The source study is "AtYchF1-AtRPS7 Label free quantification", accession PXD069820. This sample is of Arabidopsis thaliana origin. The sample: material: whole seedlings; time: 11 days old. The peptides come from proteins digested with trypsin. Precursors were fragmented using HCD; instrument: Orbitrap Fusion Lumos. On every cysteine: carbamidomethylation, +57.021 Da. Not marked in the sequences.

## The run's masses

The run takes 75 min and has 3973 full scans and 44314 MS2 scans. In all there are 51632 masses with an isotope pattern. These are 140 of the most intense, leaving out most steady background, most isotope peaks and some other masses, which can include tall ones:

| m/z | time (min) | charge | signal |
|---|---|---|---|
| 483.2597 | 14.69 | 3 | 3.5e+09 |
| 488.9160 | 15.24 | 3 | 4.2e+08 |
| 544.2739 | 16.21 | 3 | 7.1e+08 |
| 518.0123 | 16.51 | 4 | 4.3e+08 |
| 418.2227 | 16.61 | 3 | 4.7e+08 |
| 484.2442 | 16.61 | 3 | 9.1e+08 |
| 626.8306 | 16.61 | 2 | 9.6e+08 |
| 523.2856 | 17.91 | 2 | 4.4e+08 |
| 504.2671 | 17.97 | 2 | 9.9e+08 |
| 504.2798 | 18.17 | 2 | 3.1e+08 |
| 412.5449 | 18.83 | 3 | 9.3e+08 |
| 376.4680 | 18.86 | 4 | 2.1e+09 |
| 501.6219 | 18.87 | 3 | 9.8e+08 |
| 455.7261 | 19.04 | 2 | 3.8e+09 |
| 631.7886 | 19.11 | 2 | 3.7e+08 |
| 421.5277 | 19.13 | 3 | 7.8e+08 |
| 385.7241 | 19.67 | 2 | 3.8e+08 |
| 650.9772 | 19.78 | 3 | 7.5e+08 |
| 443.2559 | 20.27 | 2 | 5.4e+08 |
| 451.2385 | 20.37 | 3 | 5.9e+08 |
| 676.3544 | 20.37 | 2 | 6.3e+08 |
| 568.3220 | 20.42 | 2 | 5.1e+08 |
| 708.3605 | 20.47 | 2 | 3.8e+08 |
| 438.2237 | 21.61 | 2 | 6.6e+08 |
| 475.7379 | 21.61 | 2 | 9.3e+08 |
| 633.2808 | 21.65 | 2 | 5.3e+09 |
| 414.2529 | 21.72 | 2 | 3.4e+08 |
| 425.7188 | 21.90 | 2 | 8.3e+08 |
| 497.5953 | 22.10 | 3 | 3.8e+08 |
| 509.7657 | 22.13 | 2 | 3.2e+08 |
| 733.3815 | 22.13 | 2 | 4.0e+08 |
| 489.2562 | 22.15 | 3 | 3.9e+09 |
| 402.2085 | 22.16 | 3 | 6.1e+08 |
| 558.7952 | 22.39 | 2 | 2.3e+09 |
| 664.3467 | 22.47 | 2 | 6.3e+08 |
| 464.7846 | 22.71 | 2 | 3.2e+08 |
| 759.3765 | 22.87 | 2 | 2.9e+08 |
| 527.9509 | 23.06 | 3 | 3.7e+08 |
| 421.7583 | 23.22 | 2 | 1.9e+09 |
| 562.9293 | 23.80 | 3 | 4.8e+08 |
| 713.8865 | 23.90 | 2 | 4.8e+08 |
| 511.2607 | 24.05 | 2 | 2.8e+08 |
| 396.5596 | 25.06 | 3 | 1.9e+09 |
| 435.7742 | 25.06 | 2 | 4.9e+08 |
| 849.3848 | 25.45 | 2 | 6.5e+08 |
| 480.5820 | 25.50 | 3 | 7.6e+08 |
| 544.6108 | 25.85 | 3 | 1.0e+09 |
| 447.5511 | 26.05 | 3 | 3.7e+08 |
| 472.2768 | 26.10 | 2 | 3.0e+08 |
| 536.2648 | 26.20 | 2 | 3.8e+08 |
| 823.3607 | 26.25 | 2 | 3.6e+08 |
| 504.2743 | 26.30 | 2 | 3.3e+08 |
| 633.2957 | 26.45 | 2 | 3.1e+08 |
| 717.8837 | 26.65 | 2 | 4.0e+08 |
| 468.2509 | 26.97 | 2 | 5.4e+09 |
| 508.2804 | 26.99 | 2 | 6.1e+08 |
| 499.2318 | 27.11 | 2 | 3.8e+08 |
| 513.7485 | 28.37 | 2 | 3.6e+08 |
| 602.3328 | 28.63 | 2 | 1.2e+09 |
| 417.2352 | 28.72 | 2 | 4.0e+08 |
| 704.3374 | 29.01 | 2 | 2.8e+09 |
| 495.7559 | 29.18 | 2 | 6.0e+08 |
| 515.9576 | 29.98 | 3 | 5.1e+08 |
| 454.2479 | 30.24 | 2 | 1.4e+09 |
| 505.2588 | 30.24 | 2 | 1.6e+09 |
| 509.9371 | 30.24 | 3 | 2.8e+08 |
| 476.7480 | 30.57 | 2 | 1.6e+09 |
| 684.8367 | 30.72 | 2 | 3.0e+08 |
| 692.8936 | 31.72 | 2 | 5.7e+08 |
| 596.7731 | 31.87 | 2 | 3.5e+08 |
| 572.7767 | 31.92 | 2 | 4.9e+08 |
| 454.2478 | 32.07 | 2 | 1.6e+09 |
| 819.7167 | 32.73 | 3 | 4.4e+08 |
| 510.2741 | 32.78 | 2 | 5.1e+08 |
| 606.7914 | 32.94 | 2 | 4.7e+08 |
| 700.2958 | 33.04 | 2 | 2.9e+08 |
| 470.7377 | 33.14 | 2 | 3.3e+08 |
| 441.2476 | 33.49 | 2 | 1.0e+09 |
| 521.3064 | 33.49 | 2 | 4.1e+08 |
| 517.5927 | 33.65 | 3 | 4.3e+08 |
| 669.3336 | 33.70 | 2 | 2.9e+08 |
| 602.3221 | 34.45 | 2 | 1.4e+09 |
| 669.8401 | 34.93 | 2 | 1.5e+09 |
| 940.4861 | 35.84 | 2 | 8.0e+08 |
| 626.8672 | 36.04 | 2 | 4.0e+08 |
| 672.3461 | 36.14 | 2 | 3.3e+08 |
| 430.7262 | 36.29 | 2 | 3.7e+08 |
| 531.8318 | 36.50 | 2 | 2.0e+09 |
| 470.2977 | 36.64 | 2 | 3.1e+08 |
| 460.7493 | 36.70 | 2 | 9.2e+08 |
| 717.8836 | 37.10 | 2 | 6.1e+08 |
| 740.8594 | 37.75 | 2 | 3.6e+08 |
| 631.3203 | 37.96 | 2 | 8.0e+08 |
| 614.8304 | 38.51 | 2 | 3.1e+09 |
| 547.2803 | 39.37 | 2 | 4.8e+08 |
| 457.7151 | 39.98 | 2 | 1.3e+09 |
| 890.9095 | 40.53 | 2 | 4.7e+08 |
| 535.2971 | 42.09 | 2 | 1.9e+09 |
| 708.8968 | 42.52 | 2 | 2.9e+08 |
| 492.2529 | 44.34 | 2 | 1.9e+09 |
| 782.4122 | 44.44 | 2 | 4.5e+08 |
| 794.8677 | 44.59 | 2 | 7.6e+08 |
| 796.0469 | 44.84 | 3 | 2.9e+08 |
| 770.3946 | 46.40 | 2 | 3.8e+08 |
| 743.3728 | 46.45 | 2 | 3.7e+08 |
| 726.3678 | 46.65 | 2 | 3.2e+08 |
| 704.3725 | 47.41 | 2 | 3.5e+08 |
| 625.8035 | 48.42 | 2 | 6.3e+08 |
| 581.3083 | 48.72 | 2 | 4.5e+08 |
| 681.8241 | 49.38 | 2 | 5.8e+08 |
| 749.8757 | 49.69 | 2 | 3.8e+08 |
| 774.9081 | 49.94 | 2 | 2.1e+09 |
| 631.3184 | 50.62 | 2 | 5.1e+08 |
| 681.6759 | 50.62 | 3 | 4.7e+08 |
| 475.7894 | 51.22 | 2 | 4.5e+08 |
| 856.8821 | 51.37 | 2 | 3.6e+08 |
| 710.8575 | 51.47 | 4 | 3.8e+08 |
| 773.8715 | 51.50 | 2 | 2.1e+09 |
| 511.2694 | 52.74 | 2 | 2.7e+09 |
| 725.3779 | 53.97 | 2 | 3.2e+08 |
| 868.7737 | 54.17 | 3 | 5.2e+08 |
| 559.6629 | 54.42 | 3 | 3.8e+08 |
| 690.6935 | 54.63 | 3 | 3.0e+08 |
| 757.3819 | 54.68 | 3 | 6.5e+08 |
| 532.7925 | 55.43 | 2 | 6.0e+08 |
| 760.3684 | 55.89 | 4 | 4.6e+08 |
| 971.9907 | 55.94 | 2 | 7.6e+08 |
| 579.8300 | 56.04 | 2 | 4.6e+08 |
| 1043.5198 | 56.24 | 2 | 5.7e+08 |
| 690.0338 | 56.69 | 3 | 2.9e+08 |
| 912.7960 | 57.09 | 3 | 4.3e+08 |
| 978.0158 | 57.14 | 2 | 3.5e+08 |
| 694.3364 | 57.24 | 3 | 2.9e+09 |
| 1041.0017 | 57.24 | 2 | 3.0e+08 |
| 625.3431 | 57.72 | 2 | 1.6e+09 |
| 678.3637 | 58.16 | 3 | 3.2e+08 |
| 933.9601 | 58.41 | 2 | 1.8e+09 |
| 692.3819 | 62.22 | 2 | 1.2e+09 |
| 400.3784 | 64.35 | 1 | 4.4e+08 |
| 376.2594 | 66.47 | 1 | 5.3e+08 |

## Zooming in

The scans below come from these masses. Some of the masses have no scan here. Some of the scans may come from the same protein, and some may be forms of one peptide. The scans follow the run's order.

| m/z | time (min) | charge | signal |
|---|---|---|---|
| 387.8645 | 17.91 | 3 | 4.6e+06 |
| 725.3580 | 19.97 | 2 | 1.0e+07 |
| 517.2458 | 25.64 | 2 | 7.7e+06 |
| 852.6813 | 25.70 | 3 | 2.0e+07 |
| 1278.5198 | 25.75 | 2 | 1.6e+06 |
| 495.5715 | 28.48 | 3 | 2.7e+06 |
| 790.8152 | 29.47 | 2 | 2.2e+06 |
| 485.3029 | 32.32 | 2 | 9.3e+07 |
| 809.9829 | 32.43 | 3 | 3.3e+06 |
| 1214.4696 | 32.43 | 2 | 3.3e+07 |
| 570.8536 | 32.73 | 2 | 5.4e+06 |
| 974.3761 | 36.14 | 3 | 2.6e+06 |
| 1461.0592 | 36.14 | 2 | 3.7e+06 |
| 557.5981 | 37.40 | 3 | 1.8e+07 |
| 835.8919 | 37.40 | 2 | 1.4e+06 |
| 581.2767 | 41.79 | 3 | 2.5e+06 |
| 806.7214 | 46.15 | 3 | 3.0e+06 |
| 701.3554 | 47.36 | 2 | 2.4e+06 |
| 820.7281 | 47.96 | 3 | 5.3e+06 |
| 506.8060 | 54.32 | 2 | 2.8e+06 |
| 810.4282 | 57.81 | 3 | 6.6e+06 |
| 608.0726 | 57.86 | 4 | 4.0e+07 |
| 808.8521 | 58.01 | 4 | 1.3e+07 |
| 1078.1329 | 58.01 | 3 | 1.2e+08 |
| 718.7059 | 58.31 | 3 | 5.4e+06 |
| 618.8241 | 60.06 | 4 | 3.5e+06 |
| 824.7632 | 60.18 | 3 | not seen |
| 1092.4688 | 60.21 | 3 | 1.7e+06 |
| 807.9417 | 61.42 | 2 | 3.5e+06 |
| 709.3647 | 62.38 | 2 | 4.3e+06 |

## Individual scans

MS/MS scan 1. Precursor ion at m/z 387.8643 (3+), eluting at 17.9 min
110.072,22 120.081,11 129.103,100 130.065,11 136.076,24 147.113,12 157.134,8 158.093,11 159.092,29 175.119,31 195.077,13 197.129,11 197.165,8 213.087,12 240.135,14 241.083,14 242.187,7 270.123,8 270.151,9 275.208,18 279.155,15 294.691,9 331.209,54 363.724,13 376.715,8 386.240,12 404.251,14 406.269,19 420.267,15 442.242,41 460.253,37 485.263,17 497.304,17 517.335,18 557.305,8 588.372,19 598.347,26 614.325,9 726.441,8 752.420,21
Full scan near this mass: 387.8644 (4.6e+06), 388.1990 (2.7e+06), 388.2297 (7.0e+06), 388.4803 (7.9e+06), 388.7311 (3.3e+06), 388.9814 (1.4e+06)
First choice: EEEWALEKK
Match confidence: near certain, 99%
Protein: Large ribosomal subunit protein uL30y (RPL7B, P60040)
Interpreted peaks: y1-H2O 129.10; y1 147.11; Imm-W 159.09; b2-H2O 241.08; y2 275.21; y5++ 294.69; y3-H2O 386.24; y3 404.25; y4 517.34; y5 588.37
Probable co-eluting peptide: KLPIHHIPGPEGVR (4+), giving y1 175.12; b2 242.19; y3 331.21; y4 460.25; y5 557.31; y6 614.33; b6 726.44

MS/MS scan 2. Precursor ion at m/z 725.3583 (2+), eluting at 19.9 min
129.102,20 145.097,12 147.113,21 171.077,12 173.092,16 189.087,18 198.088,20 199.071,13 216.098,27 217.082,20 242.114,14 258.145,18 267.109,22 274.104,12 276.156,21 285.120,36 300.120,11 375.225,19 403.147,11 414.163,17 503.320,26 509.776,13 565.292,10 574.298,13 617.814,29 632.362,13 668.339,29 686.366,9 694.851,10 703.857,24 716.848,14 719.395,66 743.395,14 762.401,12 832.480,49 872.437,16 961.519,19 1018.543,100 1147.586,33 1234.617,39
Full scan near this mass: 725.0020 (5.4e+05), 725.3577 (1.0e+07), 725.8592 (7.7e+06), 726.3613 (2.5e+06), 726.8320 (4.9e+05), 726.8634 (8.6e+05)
First choice: [Carbamyl]-ATSEGEISEKVEK
Match confidence: very likely, 85%
Protein: Calvin cycle protein CP12-1, chloroplastic (CP12-1, O22914)
Interpreted peaks: y1-H2O 129.10; y1 147.11; int(TS-H2O) 171.08; int(TS) 189.09; b2-H2O 198.09; int(SE-H2O) 199.07; b2 216.10; int(SE) 217.08; y2-H2O 258.15; int(SEG) 274.10; y2 276.16; b3-H2O 285.12; y3 375.23; int(SEGE) 403.15; b4-H2O 414.16; y4 503.32; y9++ 509.78; y10-H2O++ 565.29; y10++ 574.30; y11++ 617.81; y5 632.36; y12++ 668.34; parent-NH3++ 716.85; y6 719.40; y7 832.48; y8 961.52; y9 1018.54; y10 1147.59; y11 1234.62

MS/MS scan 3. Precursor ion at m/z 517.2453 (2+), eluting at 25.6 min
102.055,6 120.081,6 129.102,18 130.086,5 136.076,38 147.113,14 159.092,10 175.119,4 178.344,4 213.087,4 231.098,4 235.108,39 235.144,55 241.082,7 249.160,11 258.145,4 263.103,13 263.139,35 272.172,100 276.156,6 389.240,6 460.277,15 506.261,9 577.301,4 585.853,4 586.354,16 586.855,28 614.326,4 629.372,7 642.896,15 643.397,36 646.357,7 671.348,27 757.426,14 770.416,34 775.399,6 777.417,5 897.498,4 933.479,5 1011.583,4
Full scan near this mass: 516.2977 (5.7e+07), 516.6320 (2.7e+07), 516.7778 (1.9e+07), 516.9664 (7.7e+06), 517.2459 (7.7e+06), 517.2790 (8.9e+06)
Relative to scan 1, this peptide measures about 128.10 Da lighter. Shared peaks include scan 1's y1. Shifted by that mass: scan 1's y3 to 276.16 (y2 here), y4 to 389.24 (y3 here), y5 to 460.28 (y4 here).
First choice: EEEWALEK
Match confidence: very likely, 90%
Protein: Large ribosomal subunit protein uL30y (RPL7B, P60040)
Interpreted peaks: a1 102.06; y1-H2O 129.10; y1-NH3 130.09; y1 147.11; Imm-W 159.09; a2 231.10; b2-H2O 241.08; y2-H2O 258.15; y2 276.16; y3 389.24; y4 460.28; y5 646.36; y6 775.40
Probable co-eluting peptide: VYVGNLDPR (2+), giving y1 175.12; b2 263.14; y2 272.17; y5 614.33; y6 671.35; y7 770.42; y8 933.48

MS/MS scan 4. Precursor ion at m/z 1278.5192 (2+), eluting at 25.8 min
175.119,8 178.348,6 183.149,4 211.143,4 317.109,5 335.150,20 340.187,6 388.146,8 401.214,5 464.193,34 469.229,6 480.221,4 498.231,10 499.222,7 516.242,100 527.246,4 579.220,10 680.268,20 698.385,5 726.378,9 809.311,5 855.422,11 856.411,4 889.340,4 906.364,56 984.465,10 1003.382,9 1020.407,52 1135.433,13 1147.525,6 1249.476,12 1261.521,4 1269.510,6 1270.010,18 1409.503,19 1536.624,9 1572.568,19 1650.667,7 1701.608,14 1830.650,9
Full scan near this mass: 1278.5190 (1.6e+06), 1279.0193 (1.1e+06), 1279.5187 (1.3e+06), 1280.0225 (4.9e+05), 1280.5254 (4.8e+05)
First choice: KAGGSDPLEEYCNDNPETDECR
Match confidence: near certain, 99%
Protein: Calvin cycle protein CP12-1, chloroplastic (CP12-1, O22914)
Interpreted peaks: y1 175.12; int(PL-CO) 183.15; int(PL) 211.14; int(GGSD) 317.11; y2 335.15; int(PLE) 340.19; b5 401.21; y3 464.19; int(PLEE) 469.23; b6-H2O 498.23; b6 516.24; y4 579.22; y5 680.27; a8 698.39; b8 726.38; y6 809.31; b9 855.42; y7-NH3 889.34; y7 906.36; b10 984.47; y8-NH3 1003.38; y8 1020.41; y9 1135.43; b11 1147.53; y10 1249.48; parent-H2O++ 1269.51; parent-NH3++ 1270.01; y11 1409.50; b14 1536.62; y12 1572.57; b15 1650.67; y13 1701.61; y14 1830.65

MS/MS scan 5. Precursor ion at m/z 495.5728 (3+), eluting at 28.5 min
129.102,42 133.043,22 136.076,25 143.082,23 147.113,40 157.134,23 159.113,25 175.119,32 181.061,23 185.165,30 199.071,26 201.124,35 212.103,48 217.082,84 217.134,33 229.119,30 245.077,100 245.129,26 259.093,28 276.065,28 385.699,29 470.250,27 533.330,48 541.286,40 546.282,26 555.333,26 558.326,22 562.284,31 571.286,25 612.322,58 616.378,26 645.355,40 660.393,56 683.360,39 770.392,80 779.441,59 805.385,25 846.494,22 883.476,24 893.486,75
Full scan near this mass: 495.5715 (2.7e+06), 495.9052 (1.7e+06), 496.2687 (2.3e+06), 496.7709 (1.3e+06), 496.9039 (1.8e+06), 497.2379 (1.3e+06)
First choice: DEVEELSAAASHAR
Match confidence: near certain, 99%
Protein: Calvin cycle protein CP12-1, chloroplastic (CP12-1, O22914) (or a close relative)
Interpreted peaks: y1 175.12; a2 217.08; b2 245.08; y8++ 385.70; y4 470.25; y5 541.29; y11-H2O++ 562.28; y11++ 571.29; y6 612.32; y7 683.36; y8 770.39; y9 883.48

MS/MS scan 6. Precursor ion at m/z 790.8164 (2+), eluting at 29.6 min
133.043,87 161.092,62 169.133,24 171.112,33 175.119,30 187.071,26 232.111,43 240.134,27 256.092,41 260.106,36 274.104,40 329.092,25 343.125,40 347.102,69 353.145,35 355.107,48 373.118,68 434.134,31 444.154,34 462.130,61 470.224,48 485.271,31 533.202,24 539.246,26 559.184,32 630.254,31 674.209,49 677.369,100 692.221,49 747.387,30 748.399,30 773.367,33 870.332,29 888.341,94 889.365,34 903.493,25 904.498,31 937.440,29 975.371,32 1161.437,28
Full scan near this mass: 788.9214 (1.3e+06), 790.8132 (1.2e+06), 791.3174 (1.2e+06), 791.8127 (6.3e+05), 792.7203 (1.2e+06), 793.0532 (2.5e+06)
First choice: ETCADDPVSGECVAA
Match confidence: very likely, 90%
Protein: Calvin cycle protein CP12-1, chloroplastic (CP12-1, O22914)
Interpreted peaks: Imm-C(cam) 133.04; y2 161.09; int(SGE-H2O) 256.09; int(SGE) 274.10; int(CAD) 347.10; b3-H2O 373.12; int(SGEC) 434.13; b4-H2O 444.15; int(CADD) 462.13; int(PVSGE) 470.22; b5-H2O 559.18; int(PVSGEC) 630.25; b6-H2O 674.21; b6 692.22; b8-H2O 870.33; b8 888.34; b9 975.37; b11 1161.44

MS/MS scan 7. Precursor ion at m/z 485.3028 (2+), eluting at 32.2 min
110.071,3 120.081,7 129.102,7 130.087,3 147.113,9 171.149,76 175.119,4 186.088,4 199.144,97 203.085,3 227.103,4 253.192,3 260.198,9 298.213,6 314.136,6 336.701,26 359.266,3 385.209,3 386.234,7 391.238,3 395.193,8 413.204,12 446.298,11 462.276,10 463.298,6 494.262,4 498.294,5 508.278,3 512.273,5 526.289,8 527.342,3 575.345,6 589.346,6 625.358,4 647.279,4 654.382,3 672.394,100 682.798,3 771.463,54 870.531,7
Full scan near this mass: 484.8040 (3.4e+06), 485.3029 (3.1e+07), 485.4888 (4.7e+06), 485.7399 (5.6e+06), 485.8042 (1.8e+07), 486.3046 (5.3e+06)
First choice: VVVPESVLK
Match confidence: near certain, 99%
Protein: Large ribosomal subunit protein uL30y (RPL7B, P60040) (or a close relative)
Interpreted peaks: y1-H2O 129.10; y1-NH3 130.09; y1 147.11; a2 171.15; b2 199.14; int(PE) 227.10; y2 260.20; b3 298.21; int(PES) 314.14; y6++ 336.70; y3 359.27; y7++ 386.23; int(VPES) 413.20; y4 446.30; int(PESVL) 526.29; y5 575.35; y6-H2O 654.38; y6 672.39; y7 771.46; y8 870.53

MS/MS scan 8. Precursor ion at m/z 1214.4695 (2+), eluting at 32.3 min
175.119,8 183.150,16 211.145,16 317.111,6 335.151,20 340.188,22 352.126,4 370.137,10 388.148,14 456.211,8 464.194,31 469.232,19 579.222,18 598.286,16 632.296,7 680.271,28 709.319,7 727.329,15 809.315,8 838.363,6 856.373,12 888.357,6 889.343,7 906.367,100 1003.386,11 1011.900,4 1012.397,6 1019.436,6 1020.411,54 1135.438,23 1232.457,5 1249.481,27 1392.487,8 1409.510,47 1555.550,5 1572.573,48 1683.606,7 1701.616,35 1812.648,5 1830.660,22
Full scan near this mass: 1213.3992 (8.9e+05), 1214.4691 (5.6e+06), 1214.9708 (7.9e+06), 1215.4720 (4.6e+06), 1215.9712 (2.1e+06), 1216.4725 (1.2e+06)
Relative to scan 4, this peptide measures about 128.10 Da lighter. The peaks in common include that scan's y7, y8, y9, y10, y11, y12, y13 and y14. Moved by the same mass: that scan's b6 to 388.15 (b5 here), b8 to 598.29 (b7 here), b9 to 727.33 (b8 here), b10 to 856.37 (b9 here), b11 to 1019.44 (b10 here).
First choice: AGGSDPLEEYCNDNPETDECR
Match confidence: near certain, 99%
Protein: Calvin cycle protein CP12-1, chloroplastic (CP12-1, O22914)
Interpreted peaks: y1 175.12; int(PL-CO) 183.15; int(PL) 211.15; int(GGSD) 317.11; y2 335.15; int(PLE) 340.19; b5-H2O 370.14; b5 388.15; y3 464.19; int(PLEE) 469.23; y4 579.22; b7 598.29; int(PLEEY) 632.30; y5 680.27; b8-H2O 709.32; b8 727.33; y6 809.32; b9-H2O 838.36; b9 856.37; y7-H2O 888.36; y7-NH3 889.34; y7 906.37; y8-NH3 1003.39; y16-H2O++ 1011.90; y16-NH3++ 1012.40; b10 1019.44; y8 1020.41; y9 1135.44; y10-NH3 1232.46; y10 1249.48; y11-NH3 1392.49; y11 1409.51; y12-NH3 1555.55; y12 1572.57; y13-H2O 1683.61; y13 1701.62; y14-H2O 1812.65; y14 1830.66

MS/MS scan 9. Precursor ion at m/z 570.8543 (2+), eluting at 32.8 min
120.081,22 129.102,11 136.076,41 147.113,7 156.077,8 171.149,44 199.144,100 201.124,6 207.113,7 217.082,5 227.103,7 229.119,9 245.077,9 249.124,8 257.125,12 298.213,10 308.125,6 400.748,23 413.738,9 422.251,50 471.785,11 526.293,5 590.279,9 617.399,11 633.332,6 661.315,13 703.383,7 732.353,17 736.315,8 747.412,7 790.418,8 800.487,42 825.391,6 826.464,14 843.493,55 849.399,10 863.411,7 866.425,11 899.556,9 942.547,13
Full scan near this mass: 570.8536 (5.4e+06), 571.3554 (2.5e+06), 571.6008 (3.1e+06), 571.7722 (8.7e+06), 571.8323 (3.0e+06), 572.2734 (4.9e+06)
First choice: VVVPESVLK[Carbamyl]K
Match confidence: toss-up, 40%
Protein: Large ribosomal subunit protein uL30y (RPL7B, P60040) (or a close relative), if the peptide is right
Interpreted peaks: y1-H2O 129.10; y1 147.11; a2 171.15; b2 199.14; int(ES) 217.08; int(PE) 227.10; b3 298.21; y7-NH3++ 413.74; y7++ 422.25; y8++ 471.79; y5 617.40; y7-NH3 826.46; y7 843.49

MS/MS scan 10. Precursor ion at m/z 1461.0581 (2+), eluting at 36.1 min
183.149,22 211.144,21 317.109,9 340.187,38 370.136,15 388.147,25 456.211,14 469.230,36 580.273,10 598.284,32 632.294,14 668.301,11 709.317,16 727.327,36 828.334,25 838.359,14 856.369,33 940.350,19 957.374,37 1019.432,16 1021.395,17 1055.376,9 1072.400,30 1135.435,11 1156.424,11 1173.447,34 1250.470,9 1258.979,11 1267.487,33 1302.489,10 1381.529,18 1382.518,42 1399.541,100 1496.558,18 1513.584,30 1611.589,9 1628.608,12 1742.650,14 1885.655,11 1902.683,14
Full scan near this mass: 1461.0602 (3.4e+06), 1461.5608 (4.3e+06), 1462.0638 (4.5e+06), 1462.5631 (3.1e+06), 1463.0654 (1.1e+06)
Against scan 8, this peptide measures about 493.18 Da heavier. Recurring here: that scan's b5, b7, b8, b9 and b10. Moved by the same mass: scan 8's y1 to 668.30 (y5 here), y2 to 828.33 (y6 here), y3 to 957.37 (y7 here), y4 to 1072.40 (y8 here), y5 to 1173.45 (y9 here).
First choice: AGGSDPLEEYCNDNPETDECRTYDN
Match confidence: near certain, 99%
Protein: Calvin cycle protein CP12-1, chloroplastic (CP12-1, O22914)
Interpreted peaks: int(PL-CO) 183.15; int(PL) 211.14; int(GGSD) 317.11; int(PLE) 340.19; b5-H2O 370.14; b5 388.15; int(PLEE) 469.23; b7-H2O 580.27; b7 598.28; int(PLEEY) 632.29; y5 668.30; b8-H2O 709.32; b8 727.33; y6 828.33; b9-H2O 838.36; b9 856.37; y7-NH3 940.35; y7 957.37; b10 1019.43; y8-NH3 1055.38; y8 1072.40; y9-NH3 1156.42; y9 1173.45; y20-NH3++ 1258.98; y20++ 1267.49; y10 1302.49; y11-H2O 1381.53; y11-NH3 1382.52; y11 1399.54; y12-NH3 1496.56; y12 1513.58; y13-NH3 1611.59; y13 1628.61; y14 1742.65; y15-NH3 1885.66; y15 1902.68

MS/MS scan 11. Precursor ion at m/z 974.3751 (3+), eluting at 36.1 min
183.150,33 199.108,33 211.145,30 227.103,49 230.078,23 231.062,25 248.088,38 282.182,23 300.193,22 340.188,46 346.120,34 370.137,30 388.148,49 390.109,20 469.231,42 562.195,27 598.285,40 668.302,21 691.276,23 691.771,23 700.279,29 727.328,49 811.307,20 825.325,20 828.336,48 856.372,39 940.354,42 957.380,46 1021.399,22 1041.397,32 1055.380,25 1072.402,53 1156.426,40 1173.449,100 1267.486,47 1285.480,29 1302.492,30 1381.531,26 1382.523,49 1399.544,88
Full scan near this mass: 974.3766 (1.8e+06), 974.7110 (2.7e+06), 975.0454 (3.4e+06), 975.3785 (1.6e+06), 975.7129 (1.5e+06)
The same neutral mass as scan 10, in a different charge state and at about the same time. Recurring here: that scan's y5, y6, y7, y8, y9, y10, y11 and y20++.
First choice: AGGSDPLEEYCNDNPETDECRTYDN
Match confidence: near certain, 99%
Protein: Calvin cycle protein CP12-1, chloroplastic (CP12-1, O22914)
Interpreted peaks: int(PL-CO) 183.15; int(PE-CO) 199.11; int(PL) 211.15; int(PE) 227.10; y2-H2O 230.08; y2-NH3 231.06; y2 248.09; int(PLE) 340.19; b5-H2O 370.14; b5 388.15; int(CND) 390.11; int(PLEE) 469.23; b7 598.29; y5 668.30; y11-H2O++ 691.28; y11-NH3++ 691.77; y11++ 700.28; b8 727.33; y6-NH3 811.31; y6 828.34; b9 856.37; y7-NH3 940.35; y7 957.38; y8-NH3 1055.38; y8 1072.40; y9-NH3 1156.43; y9 1173.45; y20++ 1267.49; y10 1302.49; y11-H2O 1381.53; y11-NH3 1382.52; y11 1399.54

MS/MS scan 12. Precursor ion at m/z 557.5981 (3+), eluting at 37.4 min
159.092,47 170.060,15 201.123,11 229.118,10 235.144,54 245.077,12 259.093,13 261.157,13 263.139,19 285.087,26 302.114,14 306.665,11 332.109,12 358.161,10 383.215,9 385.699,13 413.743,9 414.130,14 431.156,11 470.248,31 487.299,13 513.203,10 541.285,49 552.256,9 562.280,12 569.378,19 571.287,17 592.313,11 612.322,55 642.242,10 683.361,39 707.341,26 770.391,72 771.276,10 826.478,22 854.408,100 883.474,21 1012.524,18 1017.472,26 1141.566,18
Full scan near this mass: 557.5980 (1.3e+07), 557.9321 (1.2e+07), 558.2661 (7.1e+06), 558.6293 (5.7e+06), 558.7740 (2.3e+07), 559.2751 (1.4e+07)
Against scan 5, the neutral mass is about 186.08 Da heavier. The peaks in common include that scan's y4, y5, y6, y7, y8, y8++, y9 and y11++. Moved by the same mass: scan 5's b2 to 431.16 (b3 here).
First choice: WDEVEELSAAASHAR
Match confidence: near certain, 99%
Protein: Calvin cycle protein CP12-1, chloroplastic (CP12-1, O22914) (or a close relative)
Interpreted peaks: Imm-W 159.09; int(LS) 201.12; int(EV) 229.12; int(DE) 245.08; int(EE) 259.09; b2 302.11; y6++ 306.67; int(EVE) 358.16; y3 383.22; y8++ 385.70; b3 431.16; y4 470.25; y5 541.29; y11-H2O++ 562.28; y11++ 571.29; y6 612.32; y7 683.36; y8 770.39; y9 883.47; y10 1012.52; y11 1141.57

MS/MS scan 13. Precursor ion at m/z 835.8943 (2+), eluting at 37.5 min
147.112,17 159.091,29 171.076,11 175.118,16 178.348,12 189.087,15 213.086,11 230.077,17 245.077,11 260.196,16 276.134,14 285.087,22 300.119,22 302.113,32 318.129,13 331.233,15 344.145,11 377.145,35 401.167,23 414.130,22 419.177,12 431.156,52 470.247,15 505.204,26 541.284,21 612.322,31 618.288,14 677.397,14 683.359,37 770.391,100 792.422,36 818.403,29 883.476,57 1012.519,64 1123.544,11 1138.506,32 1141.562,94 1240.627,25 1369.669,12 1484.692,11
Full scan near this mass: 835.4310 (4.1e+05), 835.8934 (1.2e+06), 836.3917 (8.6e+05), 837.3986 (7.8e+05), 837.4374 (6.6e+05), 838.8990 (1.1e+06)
The same neutral mass as scan 12, in a different charge state and at about the same time. Recurring here: that scan's y4, y5, y6, y7, y8, y9, y10 and y11.
First choice: WDEVEELSAAASHAR
Match confidence: near certain, 99%
Protein: Calvin cycle protein CP12-1, chloroplastic (CP12-1, O22914) (or a close relative)
Interpreted peaks: Imm-W 159.09; y1 175.12; int(DE) 245.08; b2 302.11; int(DEV) 344.15; b3 431.16; y4 470.25; y5 541.28; y6 612.32; y7 683.36; y8 770.39; y9 883.48; y10 1012.52; y11-H2O 1123.54; y11 1141.56; y12 1240.63; y13 1369.67; y14 1484.69

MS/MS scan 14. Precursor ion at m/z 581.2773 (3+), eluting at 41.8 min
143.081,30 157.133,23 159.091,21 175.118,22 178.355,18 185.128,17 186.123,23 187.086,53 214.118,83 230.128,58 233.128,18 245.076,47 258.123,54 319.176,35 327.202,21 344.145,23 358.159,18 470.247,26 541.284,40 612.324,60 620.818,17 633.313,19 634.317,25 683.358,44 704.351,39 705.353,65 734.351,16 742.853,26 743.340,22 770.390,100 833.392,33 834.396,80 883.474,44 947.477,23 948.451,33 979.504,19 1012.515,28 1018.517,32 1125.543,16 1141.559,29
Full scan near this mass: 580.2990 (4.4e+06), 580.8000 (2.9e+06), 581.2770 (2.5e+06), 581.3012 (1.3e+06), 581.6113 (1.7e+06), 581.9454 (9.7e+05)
Compared with scan 13, the neutral mass is about 71.04 Da heavier. Shared peaks include that scan's y4, y5, y6, y7, y8, y9, y10 and y11.
First choice: AWDEVEELSAAASHAR
Match confidence: near certain, 99%
Protein: Calvin cycle protein CP12-1, chloroplastic (CP12-1, O22914) (or a close relative)
Interpreted peaks: int(AA) 143.08; Imm-W 159.09; y1 175.12; int(AAA) 214.12; a2 230.13; int(DE) 245.08; b2 258.12; int(DEV) 344.15; int(EVE) 358.16; y4 470.25; y5 541.28; y6 612.32; y12++ 620.82; y7 683.36; y14++ 742.85; y8 770.39; y9 883.47; y10 1012.52; y11 1141.56

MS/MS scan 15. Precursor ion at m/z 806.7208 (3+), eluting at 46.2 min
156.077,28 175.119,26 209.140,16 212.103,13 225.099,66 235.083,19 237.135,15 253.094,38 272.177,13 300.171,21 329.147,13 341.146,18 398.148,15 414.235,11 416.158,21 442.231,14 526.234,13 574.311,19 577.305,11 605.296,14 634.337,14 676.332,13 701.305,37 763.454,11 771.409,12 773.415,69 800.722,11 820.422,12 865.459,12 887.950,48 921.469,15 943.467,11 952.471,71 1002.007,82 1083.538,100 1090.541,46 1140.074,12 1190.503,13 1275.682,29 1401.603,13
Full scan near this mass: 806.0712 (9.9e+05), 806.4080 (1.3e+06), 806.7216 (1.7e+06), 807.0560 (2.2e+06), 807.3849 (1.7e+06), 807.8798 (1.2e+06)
First choice: N[Deamidated]HYVEGGDAGNRENFINELIR
Match confidence: very likely, 90%
Protein: Large ribosomal subunit protein uL30y (RPL7B, P60040)
Interpreted peaks: y1 175.12; a2 225.10; b2-H2O 235.08; b2 253.09; b3-H2O 398.15; b3 416.16; y9++ 574.31; y13++ 773.42; parent-H2O+++ 800.72; y16++ 887.95; y17-H2O++ 943.47; y17++ 952.47; y18++ 1002.01; y19++ 1083.54

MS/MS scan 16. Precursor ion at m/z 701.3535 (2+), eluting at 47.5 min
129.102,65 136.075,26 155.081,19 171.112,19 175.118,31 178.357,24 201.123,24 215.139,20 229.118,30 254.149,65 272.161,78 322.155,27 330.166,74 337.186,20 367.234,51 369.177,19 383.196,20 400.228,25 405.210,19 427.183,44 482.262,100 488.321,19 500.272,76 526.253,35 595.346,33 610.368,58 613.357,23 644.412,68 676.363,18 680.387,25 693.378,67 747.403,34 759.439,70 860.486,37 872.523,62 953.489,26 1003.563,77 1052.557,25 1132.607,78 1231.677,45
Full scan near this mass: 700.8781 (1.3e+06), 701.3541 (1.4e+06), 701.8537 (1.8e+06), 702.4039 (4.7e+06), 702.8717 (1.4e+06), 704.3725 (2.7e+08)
First choice: WYVGYYGIQPR
Match confidence: very likely, 90%
Protein: UDP-glucuronate 4-epimerase 6 (GAE6, Q9LIS3)
Interpreted peaks: Imm-Y 136.08; y1 175.12; a2 322.16; y3-NH3 383.20; y3 400.23; y8 953.49; y9 1052.56

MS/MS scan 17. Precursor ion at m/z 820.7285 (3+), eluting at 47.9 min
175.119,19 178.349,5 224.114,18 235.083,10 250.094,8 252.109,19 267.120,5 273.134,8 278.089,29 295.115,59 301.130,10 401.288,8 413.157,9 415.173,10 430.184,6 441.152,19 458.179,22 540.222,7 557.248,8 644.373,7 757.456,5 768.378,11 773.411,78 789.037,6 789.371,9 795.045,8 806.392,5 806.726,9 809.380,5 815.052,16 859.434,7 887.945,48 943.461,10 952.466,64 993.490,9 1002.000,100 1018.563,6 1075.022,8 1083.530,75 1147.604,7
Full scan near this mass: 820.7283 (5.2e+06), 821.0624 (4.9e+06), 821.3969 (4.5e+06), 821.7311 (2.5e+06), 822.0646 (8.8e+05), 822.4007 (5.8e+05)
Compared with scan 15, the neutral mass is about 42.02 Da heavier. Recurring here: that scan's y1, y13++, y16++, y17++, y18++ and y19++. Shifted by that mass: scan 15's b2 to 295.12, b3 to 458.18.
First choice: [Carbamyl]-NHYVEGGDAGNRENFINELIR
Match confidence: likely, 75%
Protein: Large ribosomal subunit protein uL30y (RPL7B, P60040), if the peptide is right
Interpreted peaks: y1 175.12; a2 267.12; int(HY-CO) 273.13; b2-NH3 278.09; b2 295.12; int(HY) 301.13; y3 401.29; a3 430.18; b3-NH3 441.15; b3 458.18; b4-NH3 540.22; b4 557.25; y5 644.37; y6 757.46; y20+++ 768.38; y13++ 773.41; parent-NH3+++ 815.05; y15++ 859.43; y16++ 887.95; y17-H2O++ 943.46; y17++ 952.47; y18-NH3++ 993.49; y18++ 1002.00; y8 1018.56; y19-NH3++ 1075.02; y19++ 1083.53; y9 1147.60

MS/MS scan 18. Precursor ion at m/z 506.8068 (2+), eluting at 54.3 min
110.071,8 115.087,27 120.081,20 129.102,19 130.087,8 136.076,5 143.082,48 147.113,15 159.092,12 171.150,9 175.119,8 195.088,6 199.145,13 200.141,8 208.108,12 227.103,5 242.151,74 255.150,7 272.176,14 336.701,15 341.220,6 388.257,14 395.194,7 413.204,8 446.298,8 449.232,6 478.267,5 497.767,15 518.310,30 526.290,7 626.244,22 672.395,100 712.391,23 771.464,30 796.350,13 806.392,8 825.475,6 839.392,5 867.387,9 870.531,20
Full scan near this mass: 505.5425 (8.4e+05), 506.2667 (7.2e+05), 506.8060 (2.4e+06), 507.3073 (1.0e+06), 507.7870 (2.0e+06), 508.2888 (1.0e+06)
Relative to scan 7, this peptide measures about 43.01 Da heavier. The peaks in common include that scan's y1, y4, y6, y6++, y7 and y8. Shifted by that mass: that scan's b2 to 242.15, b3 to 341.22.
First choice: [Carbamyl]-VVVPESVLK
Match confidence: very likely, 85%
Protein: Large ribosomal subunit protein uL30y (RPL7B, P60040) (or a close relative)
Interpreted peaks: a1 115.09; y1-H2O 129.10; y1-NH3 130.09; b1 143.08; y1 147.11; int(VV-CO) 171.15; int(VV) 199.15; int(PE) 227.10; b2 242.15; y6++ 336.70; b3 341.22; int(VPES) 413.20; y4 446.30; int(PESVL) 526.29; y6 672.40; y7 771.46; y8 870.53

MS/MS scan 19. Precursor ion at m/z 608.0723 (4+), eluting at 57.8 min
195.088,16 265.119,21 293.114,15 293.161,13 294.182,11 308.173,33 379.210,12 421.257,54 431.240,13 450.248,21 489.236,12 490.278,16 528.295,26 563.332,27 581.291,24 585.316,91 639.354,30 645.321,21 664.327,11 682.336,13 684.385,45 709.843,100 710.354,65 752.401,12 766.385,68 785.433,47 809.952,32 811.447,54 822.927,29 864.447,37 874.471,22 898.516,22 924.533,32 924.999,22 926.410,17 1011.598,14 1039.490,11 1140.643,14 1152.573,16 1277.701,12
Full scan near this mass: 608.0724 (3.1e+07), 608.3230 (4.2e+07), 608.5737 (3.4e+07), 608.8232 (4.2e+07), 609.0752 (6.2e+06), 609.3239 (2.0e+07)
First choice: HGIICTEDLIHEILTVGPHFK
Match confidence: near certain, 99%
Protein: Large ribosomal subunit protein uL30y (RPL7B, P60040)
Interpreted peaks: b2 195.09; y5++ 293.16; y2 294.18; b3 308.17; b4 421.26; y3 431.24; y4 528.30; b5 581.29; y5 585.32; y11++ 639.35; b11++ 645.32; b6-H2O 664.33; b6 682.34; y6 684.39; b12++ 709.84; b13++ 766.39; y7 785.43; y14++ 809.95; b14++ 822.93; b15-H2O++ 864.45; y15++ 874.47; y8 898.52; y16++ 925.00; b8 926.41; y9 1011.60; b9 1039.49; y10 1140.64; b10 1152.57; y11 1277.70
Probable co-eluting peptide: EYLTFLAGFR (2+), giving b2 293.11; y3 379.21; y4 450.25; y5 563.33; y7 811.45; y8 924.53

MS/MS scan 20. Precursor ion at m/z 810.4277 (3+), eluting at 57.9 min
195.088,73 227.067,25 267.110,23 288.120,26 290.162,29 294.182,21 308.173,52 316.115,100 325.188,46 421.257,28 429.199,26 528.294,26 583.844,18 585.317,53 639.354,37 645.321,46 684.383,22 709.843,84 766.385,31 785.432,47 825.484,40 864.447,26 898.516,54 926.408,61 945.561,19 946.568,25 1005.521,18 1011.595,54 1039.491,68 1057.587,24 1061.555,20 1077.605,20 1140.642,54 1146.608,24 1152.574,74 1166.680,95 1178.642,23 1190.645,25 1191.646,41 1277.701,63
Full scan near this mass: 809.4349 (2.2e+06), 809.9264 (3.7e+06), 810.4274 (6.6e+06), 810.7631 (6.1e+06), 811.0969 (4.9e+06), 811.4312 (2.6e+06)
The same neutral mass as scan 19, at another charge and at about the same time. Recurring here: scan 19's y5, y6, y7, y8, y9, y10, y11 and y11++.
First choice: HGIICTEDLIHEILTVGPHFK
Match confidence: near certain, 99%
Protein: Large ribosomal subunit protein uL30y (RPL7B, P60040)
Interpreted peaks: b2 195.09; int(HE) 267.11; b3-H2O 290.16; y2 294.18; b3 308.17; b4 421.26; y4 528.29; y5 585.32; y11++ 639.35; b11++ 645.32; y6 684.38; b12++ 709.84; b13++ 766.39; y7 785.43; b15-H2O++ 864.45; y8 898.52; b8 926.41; y9 1011.60; b9 1039.49; y18++ 1061.56; y10 1140.64; y20++ 1146.61; b10 1152.57; y11 1277.70

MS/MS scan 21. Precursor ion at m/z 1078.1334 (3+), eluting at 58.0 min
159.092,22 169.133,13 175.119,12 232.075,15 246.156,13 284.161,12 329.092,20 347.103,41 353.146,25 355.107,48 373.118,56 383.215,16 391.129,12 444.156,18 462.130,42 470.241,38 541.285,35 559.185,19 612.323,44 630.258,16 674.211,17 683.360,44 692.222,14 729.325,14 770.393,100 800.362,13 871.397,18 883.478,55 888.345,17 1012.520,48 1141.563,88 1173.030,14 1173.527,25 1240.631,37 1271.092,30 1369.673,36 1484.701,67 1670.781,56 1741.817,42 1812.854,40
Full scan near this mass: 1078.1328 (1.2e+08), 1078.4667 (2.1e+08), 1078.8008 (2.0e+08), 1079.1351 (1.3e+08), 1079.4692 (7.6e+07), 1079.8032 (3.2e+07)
Compared with scan 14, the neutral mass is about 1490.57 Da heavier. The peaks in common include that scan's y1, y5, y6, y7, y8, y9, y10 and y11.
First choice: ETCADDPVSGECVAAWDEVEELSAAASHAR
Match confidence: near certain, 99%
Protein: Calvin cycle protein CP12-1, chloroplastic (CP12-1, O22914)
Interpreted peaks: Imm-W 159.09; y1 175.12; int(CA) 232.08; y2 246.16; int(PVS) 284.16; int(CAD) 347.10; b3-H2O 373.12; y3 383.22; b3 391.13; b4-H2O 444.16; int(CADD) 462.13; y5 541.29; b5-H2O 559.19; y6 612.32; int(PVSGEC) 630.26; b6-H2O 674.21; y7 683.36; b6 692.22; y8 770.39; y9 883.48; b8 888.35; y10 1012.52; y11 1141.56; y22++ 1173.03; y22++ M+1 1173.53; y12 1240.63; y24++ 1271.09; y13 1369.67; y14 1484.70; y15 1670.78; y16 1741.82; y17 1812.85

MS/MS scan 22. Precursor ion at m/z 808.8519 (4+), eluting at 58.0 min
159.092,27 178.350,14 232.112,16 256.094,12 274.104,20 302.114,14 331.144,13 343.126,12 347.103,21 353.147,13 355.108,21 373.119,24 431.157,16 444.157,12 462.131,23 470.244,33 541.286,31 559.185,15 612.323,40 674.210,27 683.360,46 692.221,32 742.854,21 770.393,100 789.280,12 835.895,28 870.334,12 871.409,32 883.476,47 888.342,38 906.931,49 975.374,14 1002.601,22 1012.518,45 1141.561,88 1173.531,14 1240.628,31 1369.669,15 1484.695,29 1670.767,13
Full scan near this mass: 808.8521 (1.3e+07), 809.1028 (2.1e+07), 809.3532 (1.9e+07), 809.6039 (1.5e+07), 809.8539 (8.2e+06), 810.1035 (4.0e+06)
Same neutral mass as scan 21, at another charge and at about the same time. Recurring here: that scan's y8, y9, y10, y11, y12, y13, y14 and y15.
First choice: ETCADDPVSGECVAAWDEVEELSAAASHAR
Match confidence: near certain, 99%
Protein: Calvin cycle protein CP12-1, chloroplastic (CP12-1, O22914)
Interpreted peaks: Imm-W 159.09; int(SGE-H2O) 256.09; int(SGE) 274.10; int(WD) 302.11; int(CVA) 331.14; int(CAD) 347.10; b3-H2O 373.12; int(WDE) 431.16; b4-H2O 444.16; int(CADD) 462.13; y4 470.24; y5 541.29; b5-H2O 559.19; y6 612.32; b6-H2O 674.21; y7 683.36; b6 692.22; y14++ 742.85; y8 770.39; b7 789.28; y15++ 835.90; b8-H2O 870.33; y16++ 871.41; y9 883.48; b8 888.34; y17++ 906.93; b9 975.37; y10 1012.52; y11 1141.56; y12 1240.63; y13 1369.67; y14 1484.70; y15 1670.77

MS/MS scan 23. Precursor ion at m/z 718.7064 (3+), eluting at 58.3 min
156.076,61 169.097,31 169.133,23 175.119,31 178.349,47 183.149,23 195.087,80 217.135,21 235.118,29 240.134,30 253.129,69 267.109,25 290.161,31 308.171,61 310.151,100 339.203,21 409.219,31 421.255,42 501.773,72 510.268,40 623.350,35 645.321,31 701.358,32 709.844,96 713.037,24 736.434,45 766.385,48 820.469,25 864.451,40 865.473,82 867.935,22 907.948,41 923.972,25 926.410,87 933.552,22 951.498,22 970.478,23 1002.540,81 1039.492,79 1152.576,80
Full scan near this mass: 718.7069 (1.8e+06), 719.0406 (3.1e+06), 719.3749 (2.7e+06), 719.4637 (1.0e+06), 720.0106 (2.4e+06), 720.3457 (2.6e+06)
Relative to scan 19, this peptide measures about 275.16 Da lighter. Shared peaks include scan 19's b3, b4, b8, b9, b10, b11++, b12++ and b13++. Moved by the same mass: that scan's y3 to 156.08 (y1 here), y4 to 253.13 (y2 here), y5 to 310.15 (y3 here), y6 to 409.22 (y4 here), y7 to 510.27 (y5 here).
First choice: HGIICTEDLIHEILTVGPH
Match confidence: near certain, 99%
Protein: Large ribosomal subunit protein uL30y (RPL7B, P60040)
Interpreted peaks: y1 156.08; b2 195.09; y2-H2O 235.12; y2 253.13; int(HE) 267.11; b3-H2O 290.16; b3 308.17; y3 310.15; y4 409.22; b4 421.26; y9++ 501.77; y5 510.27; y6 623.35; b11++ 645.32; b12++ 709.84; parent-NH3+++ 713.04; y7 736.43; b13++ 766.39; b15-H2O++ 864.45; y8 865.47; y16++ 923.97; b8 926.41; b17++ 951.50; y9 1002.54; b9 1039.49; b10 1152.58

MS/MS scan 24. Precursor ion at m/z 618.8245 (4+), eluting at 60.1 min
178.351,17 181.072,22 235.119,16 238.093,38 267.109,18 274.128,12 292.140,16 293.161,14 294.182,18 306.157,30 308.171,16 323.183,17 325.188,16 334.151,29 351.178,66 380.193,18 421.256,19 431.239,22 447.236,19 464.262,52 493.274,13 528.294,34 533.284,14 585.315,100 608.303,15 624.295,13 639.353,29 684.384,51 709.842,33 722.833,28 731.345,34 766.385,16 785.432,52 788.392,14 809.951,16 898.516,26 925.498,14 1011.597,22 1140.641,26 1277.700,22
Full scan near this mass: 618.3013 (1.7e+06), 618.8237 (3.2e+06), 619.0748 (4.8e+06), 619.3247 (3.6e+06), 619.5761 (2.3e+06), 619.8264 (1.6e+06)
Compared with scan 20, this peptide measures about 43.01 Da heavier. Shared peaks include that scan's y5, y6, y7, y8, y9, y10, y11 and y11++. Shifted by that mass, divided by the ion's charge: that scan's b2 to 238.09, b3 to 351.18, b4 to 464.26, b12++ to 731.35.
First choice: [Carbamyl]-HGIICTEDLIHEILTVGPHFK
Match confidence: very likely, 90%
Protein: Large ribosomal subunit protein uL30y (RPL7B, P60040)
Interpreted peaks: b1 181.07; int(PH) 235.12; b2 238.09; int(HE) 267.11; int(GPH) 292.14; y5++ 293.16; y2 294.18; a3 323.18; b3 351.18; int(IHE) 380.19; y3 431.24; b4 464.26; int(LIHE) 493.27; y4 528.29; y5 585.32; b5 624.30; y11++ 639.35; y6 684.38; b12++ 731.35; y7 785.43; y14++ 809.95; y8 898.52; y9 1011.60; y10 1140.64; y11 1277.70

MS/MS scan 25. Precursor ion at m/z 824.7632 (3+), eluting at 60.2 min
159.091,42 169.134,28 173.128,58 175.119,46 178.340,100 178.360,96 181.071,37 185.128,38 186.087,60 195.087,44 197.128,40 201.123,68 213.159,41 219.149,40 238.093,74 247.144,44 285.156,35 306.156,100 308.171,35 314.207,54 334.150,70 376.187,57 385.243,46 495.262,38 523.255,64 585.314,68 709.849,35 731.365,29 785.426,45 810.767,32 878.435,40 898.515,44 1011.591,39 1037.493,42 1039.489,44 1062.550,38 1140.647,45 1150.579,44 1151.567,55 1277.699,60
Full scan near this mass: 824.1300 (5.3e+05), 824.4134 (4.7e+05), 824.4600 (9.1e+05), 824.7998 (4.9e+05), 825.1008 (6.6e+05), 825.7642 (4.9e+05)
Same neutral mass and time as scan 24, whose b2, y5, y7, y8, y9, y10 and y11 recur. So this is probably the same peptide, though this scan can't settle it alone.
First choice: unidentified

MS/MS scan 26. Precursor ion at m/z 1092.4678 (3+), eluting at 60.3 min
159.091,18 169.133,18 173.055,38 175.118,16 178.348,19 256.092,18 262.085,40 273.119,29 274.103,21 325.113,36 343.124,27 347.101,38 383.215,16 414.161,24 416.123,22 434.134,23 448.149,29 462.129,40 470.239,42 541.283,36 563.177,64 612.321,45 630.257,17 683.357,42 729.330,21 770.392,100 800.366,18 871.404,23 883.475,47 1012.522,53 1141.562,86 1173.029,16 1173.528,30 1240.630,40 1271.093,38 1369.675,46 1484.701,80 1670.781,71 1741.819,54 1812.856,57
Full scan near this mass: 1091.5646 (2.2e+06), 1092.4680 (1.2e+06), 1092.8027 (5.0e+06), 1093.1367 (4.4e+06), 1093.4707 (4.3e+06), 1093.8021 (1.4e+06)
Relative to scan 22, the neutral mass is about 43.00 Da heavier. Shared peaks include scan 22's y9, y10, y11, y12, y13, y14, y15 and y16++.
First choice: [Carbamyl]-ETCADDPVSGECVAAWDEVEELSAAASHAR
Match confidence: very likely, 85%
Protein: Calvin cycle protein CP12-1, chloroplastic (CP12-1, O22914)
Interpreted peaks: Imm-W 159.09; b1 173.06; y1 175.12; b2-H2O 256.09; int(TC) 262.09; b2 274.10; int(CAD) 347.10; y3 383.22; b3-H2O 416.12; b3 434.13; int(TCAD) 448.15; int(CADD) 462.13; y5 541.28; y6 612.32; int(PVSGEC) 630.26; y7 683.36; y8 770.39; y16++ 871.40; y9 883.48; y10 1012.52; y11 1141.56; y22++ 1173.03; y22++ M+1 1173.53; y12 1240.63; y24++ 1271.09; y13 1369.68; y14 1484.70; y15 1670.78; y16 1741.82; y17 1812.86

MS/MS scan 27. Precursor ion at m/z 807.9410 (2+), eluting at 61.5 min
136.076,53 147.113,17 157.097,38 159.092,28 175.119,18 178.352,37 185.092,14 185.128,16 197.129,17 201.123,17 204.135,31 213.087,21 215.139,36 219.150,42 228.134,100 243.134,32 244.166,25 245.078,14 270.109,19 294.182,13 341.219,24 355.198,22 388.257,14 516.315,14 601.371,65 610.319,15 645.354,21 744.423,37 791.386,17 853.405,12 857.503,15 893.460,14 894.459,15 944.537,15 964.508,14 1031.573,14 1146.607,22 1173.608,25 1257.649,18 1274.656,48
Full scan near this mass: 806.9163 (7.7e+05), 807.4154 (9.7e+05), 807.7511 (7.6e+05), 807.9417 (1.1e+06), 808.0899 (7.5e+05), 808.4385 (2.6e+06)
First choice: [Carbamyl]-IALTDNSIVEQALGK
Match confidence: very likely, 90%
Protein: Large ribosomal subunit protein uL30y (RPL7B, P60040)
Interpreted peaks: y1 147.11; b1 157.10; int(AL) 185.13; int(LT-H2O) 197.13; int(SI) 201.12; y2 204.14; int(LT) 215.14; b2 228.13; b3 341.22; y4 388.26; y5 516.32; y6 645.35; y7 744.42; y8 857.50; y9 944.54; y11 1173.61; y12-NH3 1257.65; y12 1274.66

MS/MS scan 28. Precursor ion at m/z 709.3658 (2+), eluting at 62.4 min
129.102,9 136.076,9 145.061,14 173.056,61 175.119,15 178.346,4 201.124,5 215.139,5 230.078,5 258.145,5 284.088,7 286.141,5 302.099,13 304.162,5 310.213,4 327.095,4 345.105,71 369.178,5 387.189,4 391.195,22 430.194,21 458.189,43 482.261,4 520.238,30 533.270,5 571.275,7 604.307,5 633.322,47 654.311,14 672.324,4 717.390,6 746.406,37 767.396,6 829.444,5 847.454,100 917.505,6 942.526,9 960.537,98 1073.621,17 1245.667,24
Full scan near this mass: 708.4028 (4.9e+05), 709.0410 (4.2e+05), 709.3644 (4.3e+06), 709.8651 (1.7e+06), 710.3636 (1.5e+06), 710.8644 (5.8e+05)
First choice: [Carbamyl]-EGDILTLLESER
Match confidence: very likely, 90%
Protein: Small ribosomal subunit protein eS28z/eS28y (RPS28A, Q9SR73)
Interpreted peaks: a1 145.06; b1 173.06; y1 175.12; int(LT) 215.14; b2 230.08; int(GDI) 286.14; y2 304.16; b3-H2O 327.10; b3 345.11; y3 391.20; a4 430.19; b4 458.19; y4 520.24; b5 571.28; y5 633.32; b6-H2O 654.31; b6 672.32; y6 746.41; b7-H2O 767.40; y7-H2O 829.44; y7 847.45; y8-H2O 942.53; y8 960.54; y9 1073.62; y11 1245.67

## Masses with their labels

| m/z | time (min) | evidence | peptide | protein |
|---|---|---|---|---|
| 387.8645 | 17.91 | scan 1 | EEEWALEKK | RPL7B |
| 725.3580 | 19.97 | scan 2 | [Carbamyl]-ATSEGEISEKVEK | CP12-1 |
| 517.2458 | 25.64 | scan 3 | EEEWALEK | RPL7B |
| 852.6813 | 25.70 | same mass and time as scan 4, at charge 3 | KAGGSDPLEEYCNDNPETDECR | CP12-1 |
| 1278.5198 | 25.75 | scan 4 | KAGGSDPLEEYCNDNPETDECR | CP12-1 |
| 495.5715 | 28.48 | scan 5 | DEVEELSAAASHAR | CP12-1 (or a close relative) |
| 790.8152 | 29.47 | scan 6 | ETCADDPVSGECVAA | CP12-1 |
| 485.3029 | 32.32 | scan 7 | VVVPESVLK | RPL7B (or a close relative) |
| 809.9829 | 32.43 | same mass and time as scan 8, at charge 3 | AGGSDPLEEYCNDNPETDECR | CP12-1 |
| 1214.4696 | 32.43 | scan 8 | AGGSDPLEEYCNDNPETDECR | CP12-1 |
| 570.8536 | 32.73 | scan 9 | VVVPESVLK[Carbamyl]K (only a guess) | RPL7B (or a close relative), if the peptide is right |
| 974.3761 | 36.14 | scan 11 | AGGSDPLEEYCNDNPETDECRTYDN | CP12-1 |
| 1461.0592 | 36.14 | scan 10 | AGGSDPLEEYCNDNPETDECRTYDN | CP12-1 |
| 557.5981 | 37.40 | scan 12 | WDEVEELSAAASHAR | CP12-1 (or a close relative) |
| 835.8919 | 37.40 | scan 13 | WDEVEELSAAASHAR | CP12-1 (or a close relative) |
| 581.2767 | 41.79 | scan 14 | AWDEVEELSAAASHAR | CP12-1 (or a close relative) |
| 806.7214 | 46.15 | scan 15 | N[Deamidated]HYVEGGDAGNRENFINELIR | RPL7B |
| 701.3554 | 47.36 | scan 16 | WYVGYYGIQPR | GAE6 |
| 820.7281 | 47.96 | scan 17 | [Carbamyl]-NHYVEGGDAGNRENFINELIR (uncertain) | RPL7B, if the peptide is right |
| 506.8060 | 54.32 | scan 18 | [Carbamyl]-VVVPESVLK | RPL7B (or a close relative) |
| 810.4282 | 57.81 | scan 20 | HGIICTEDLIHEILTVGPHFK | RPL7B |
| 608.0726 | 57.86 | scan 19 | HGIICTEDLIHEILTVGPHFK | RPL7B |
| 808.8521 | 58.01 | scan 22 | ETCADDPVSGECVAAWDEVEELSAAASHAR | CP12-1 |
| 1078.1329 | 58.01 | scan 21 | ETCADDPVSGECVAAWDEVEELSAAASHAR | CP12-1 |
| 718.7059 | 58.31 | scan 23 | HGIICTEDLIHEILTVGPH | RPL7B |
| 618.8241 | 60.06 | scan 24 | [Carbamyl]-HGIICTEDLIHEILTVGPHFK | RPL7B |
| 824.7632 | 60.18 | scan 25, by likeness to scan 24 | [Carbamyl]-HGIICTEDLIHEILTVGPHFK | RPL7B |
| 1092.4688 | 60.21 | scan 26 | [Carbamyl]-ETCADDPVSGECVAAWDEVEELSAAASHAR | CP12-1 |
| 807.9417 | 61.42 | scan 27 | [Carbamyl]-IALTDNSIVEQALGK | RPL7B |
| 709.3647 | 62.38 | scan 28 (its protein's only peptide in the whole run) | [Carbamyl]-EGDILTLLESER | RPS28A (rests on one peptide) |

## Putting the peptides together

- Scans 1, 3, 7, 15, 18, 19, 20, 23, 24 and 27: 7 peptides of Large ribosomal subunit protein uL30y (RPL7B, P60040). These scans cover residues 6-14, 19-27, 161-196 and 219-239 of its 242 residues. 1 of the peptides could also come from a close relative. Scans 9 and 17 may belong here too.
- Scans 2, 4, 5, 6, 8, 10, 11, 12, 13, 14, 21, 22 and 26: 9 peptides of Calvin cycle protein CP12-1, chloroplastic (CP12-1, O22914). These scans cover residues 47-59, 66-95 and 99-124 of its 124 residues. 3 of the peptides could also come from a close relative.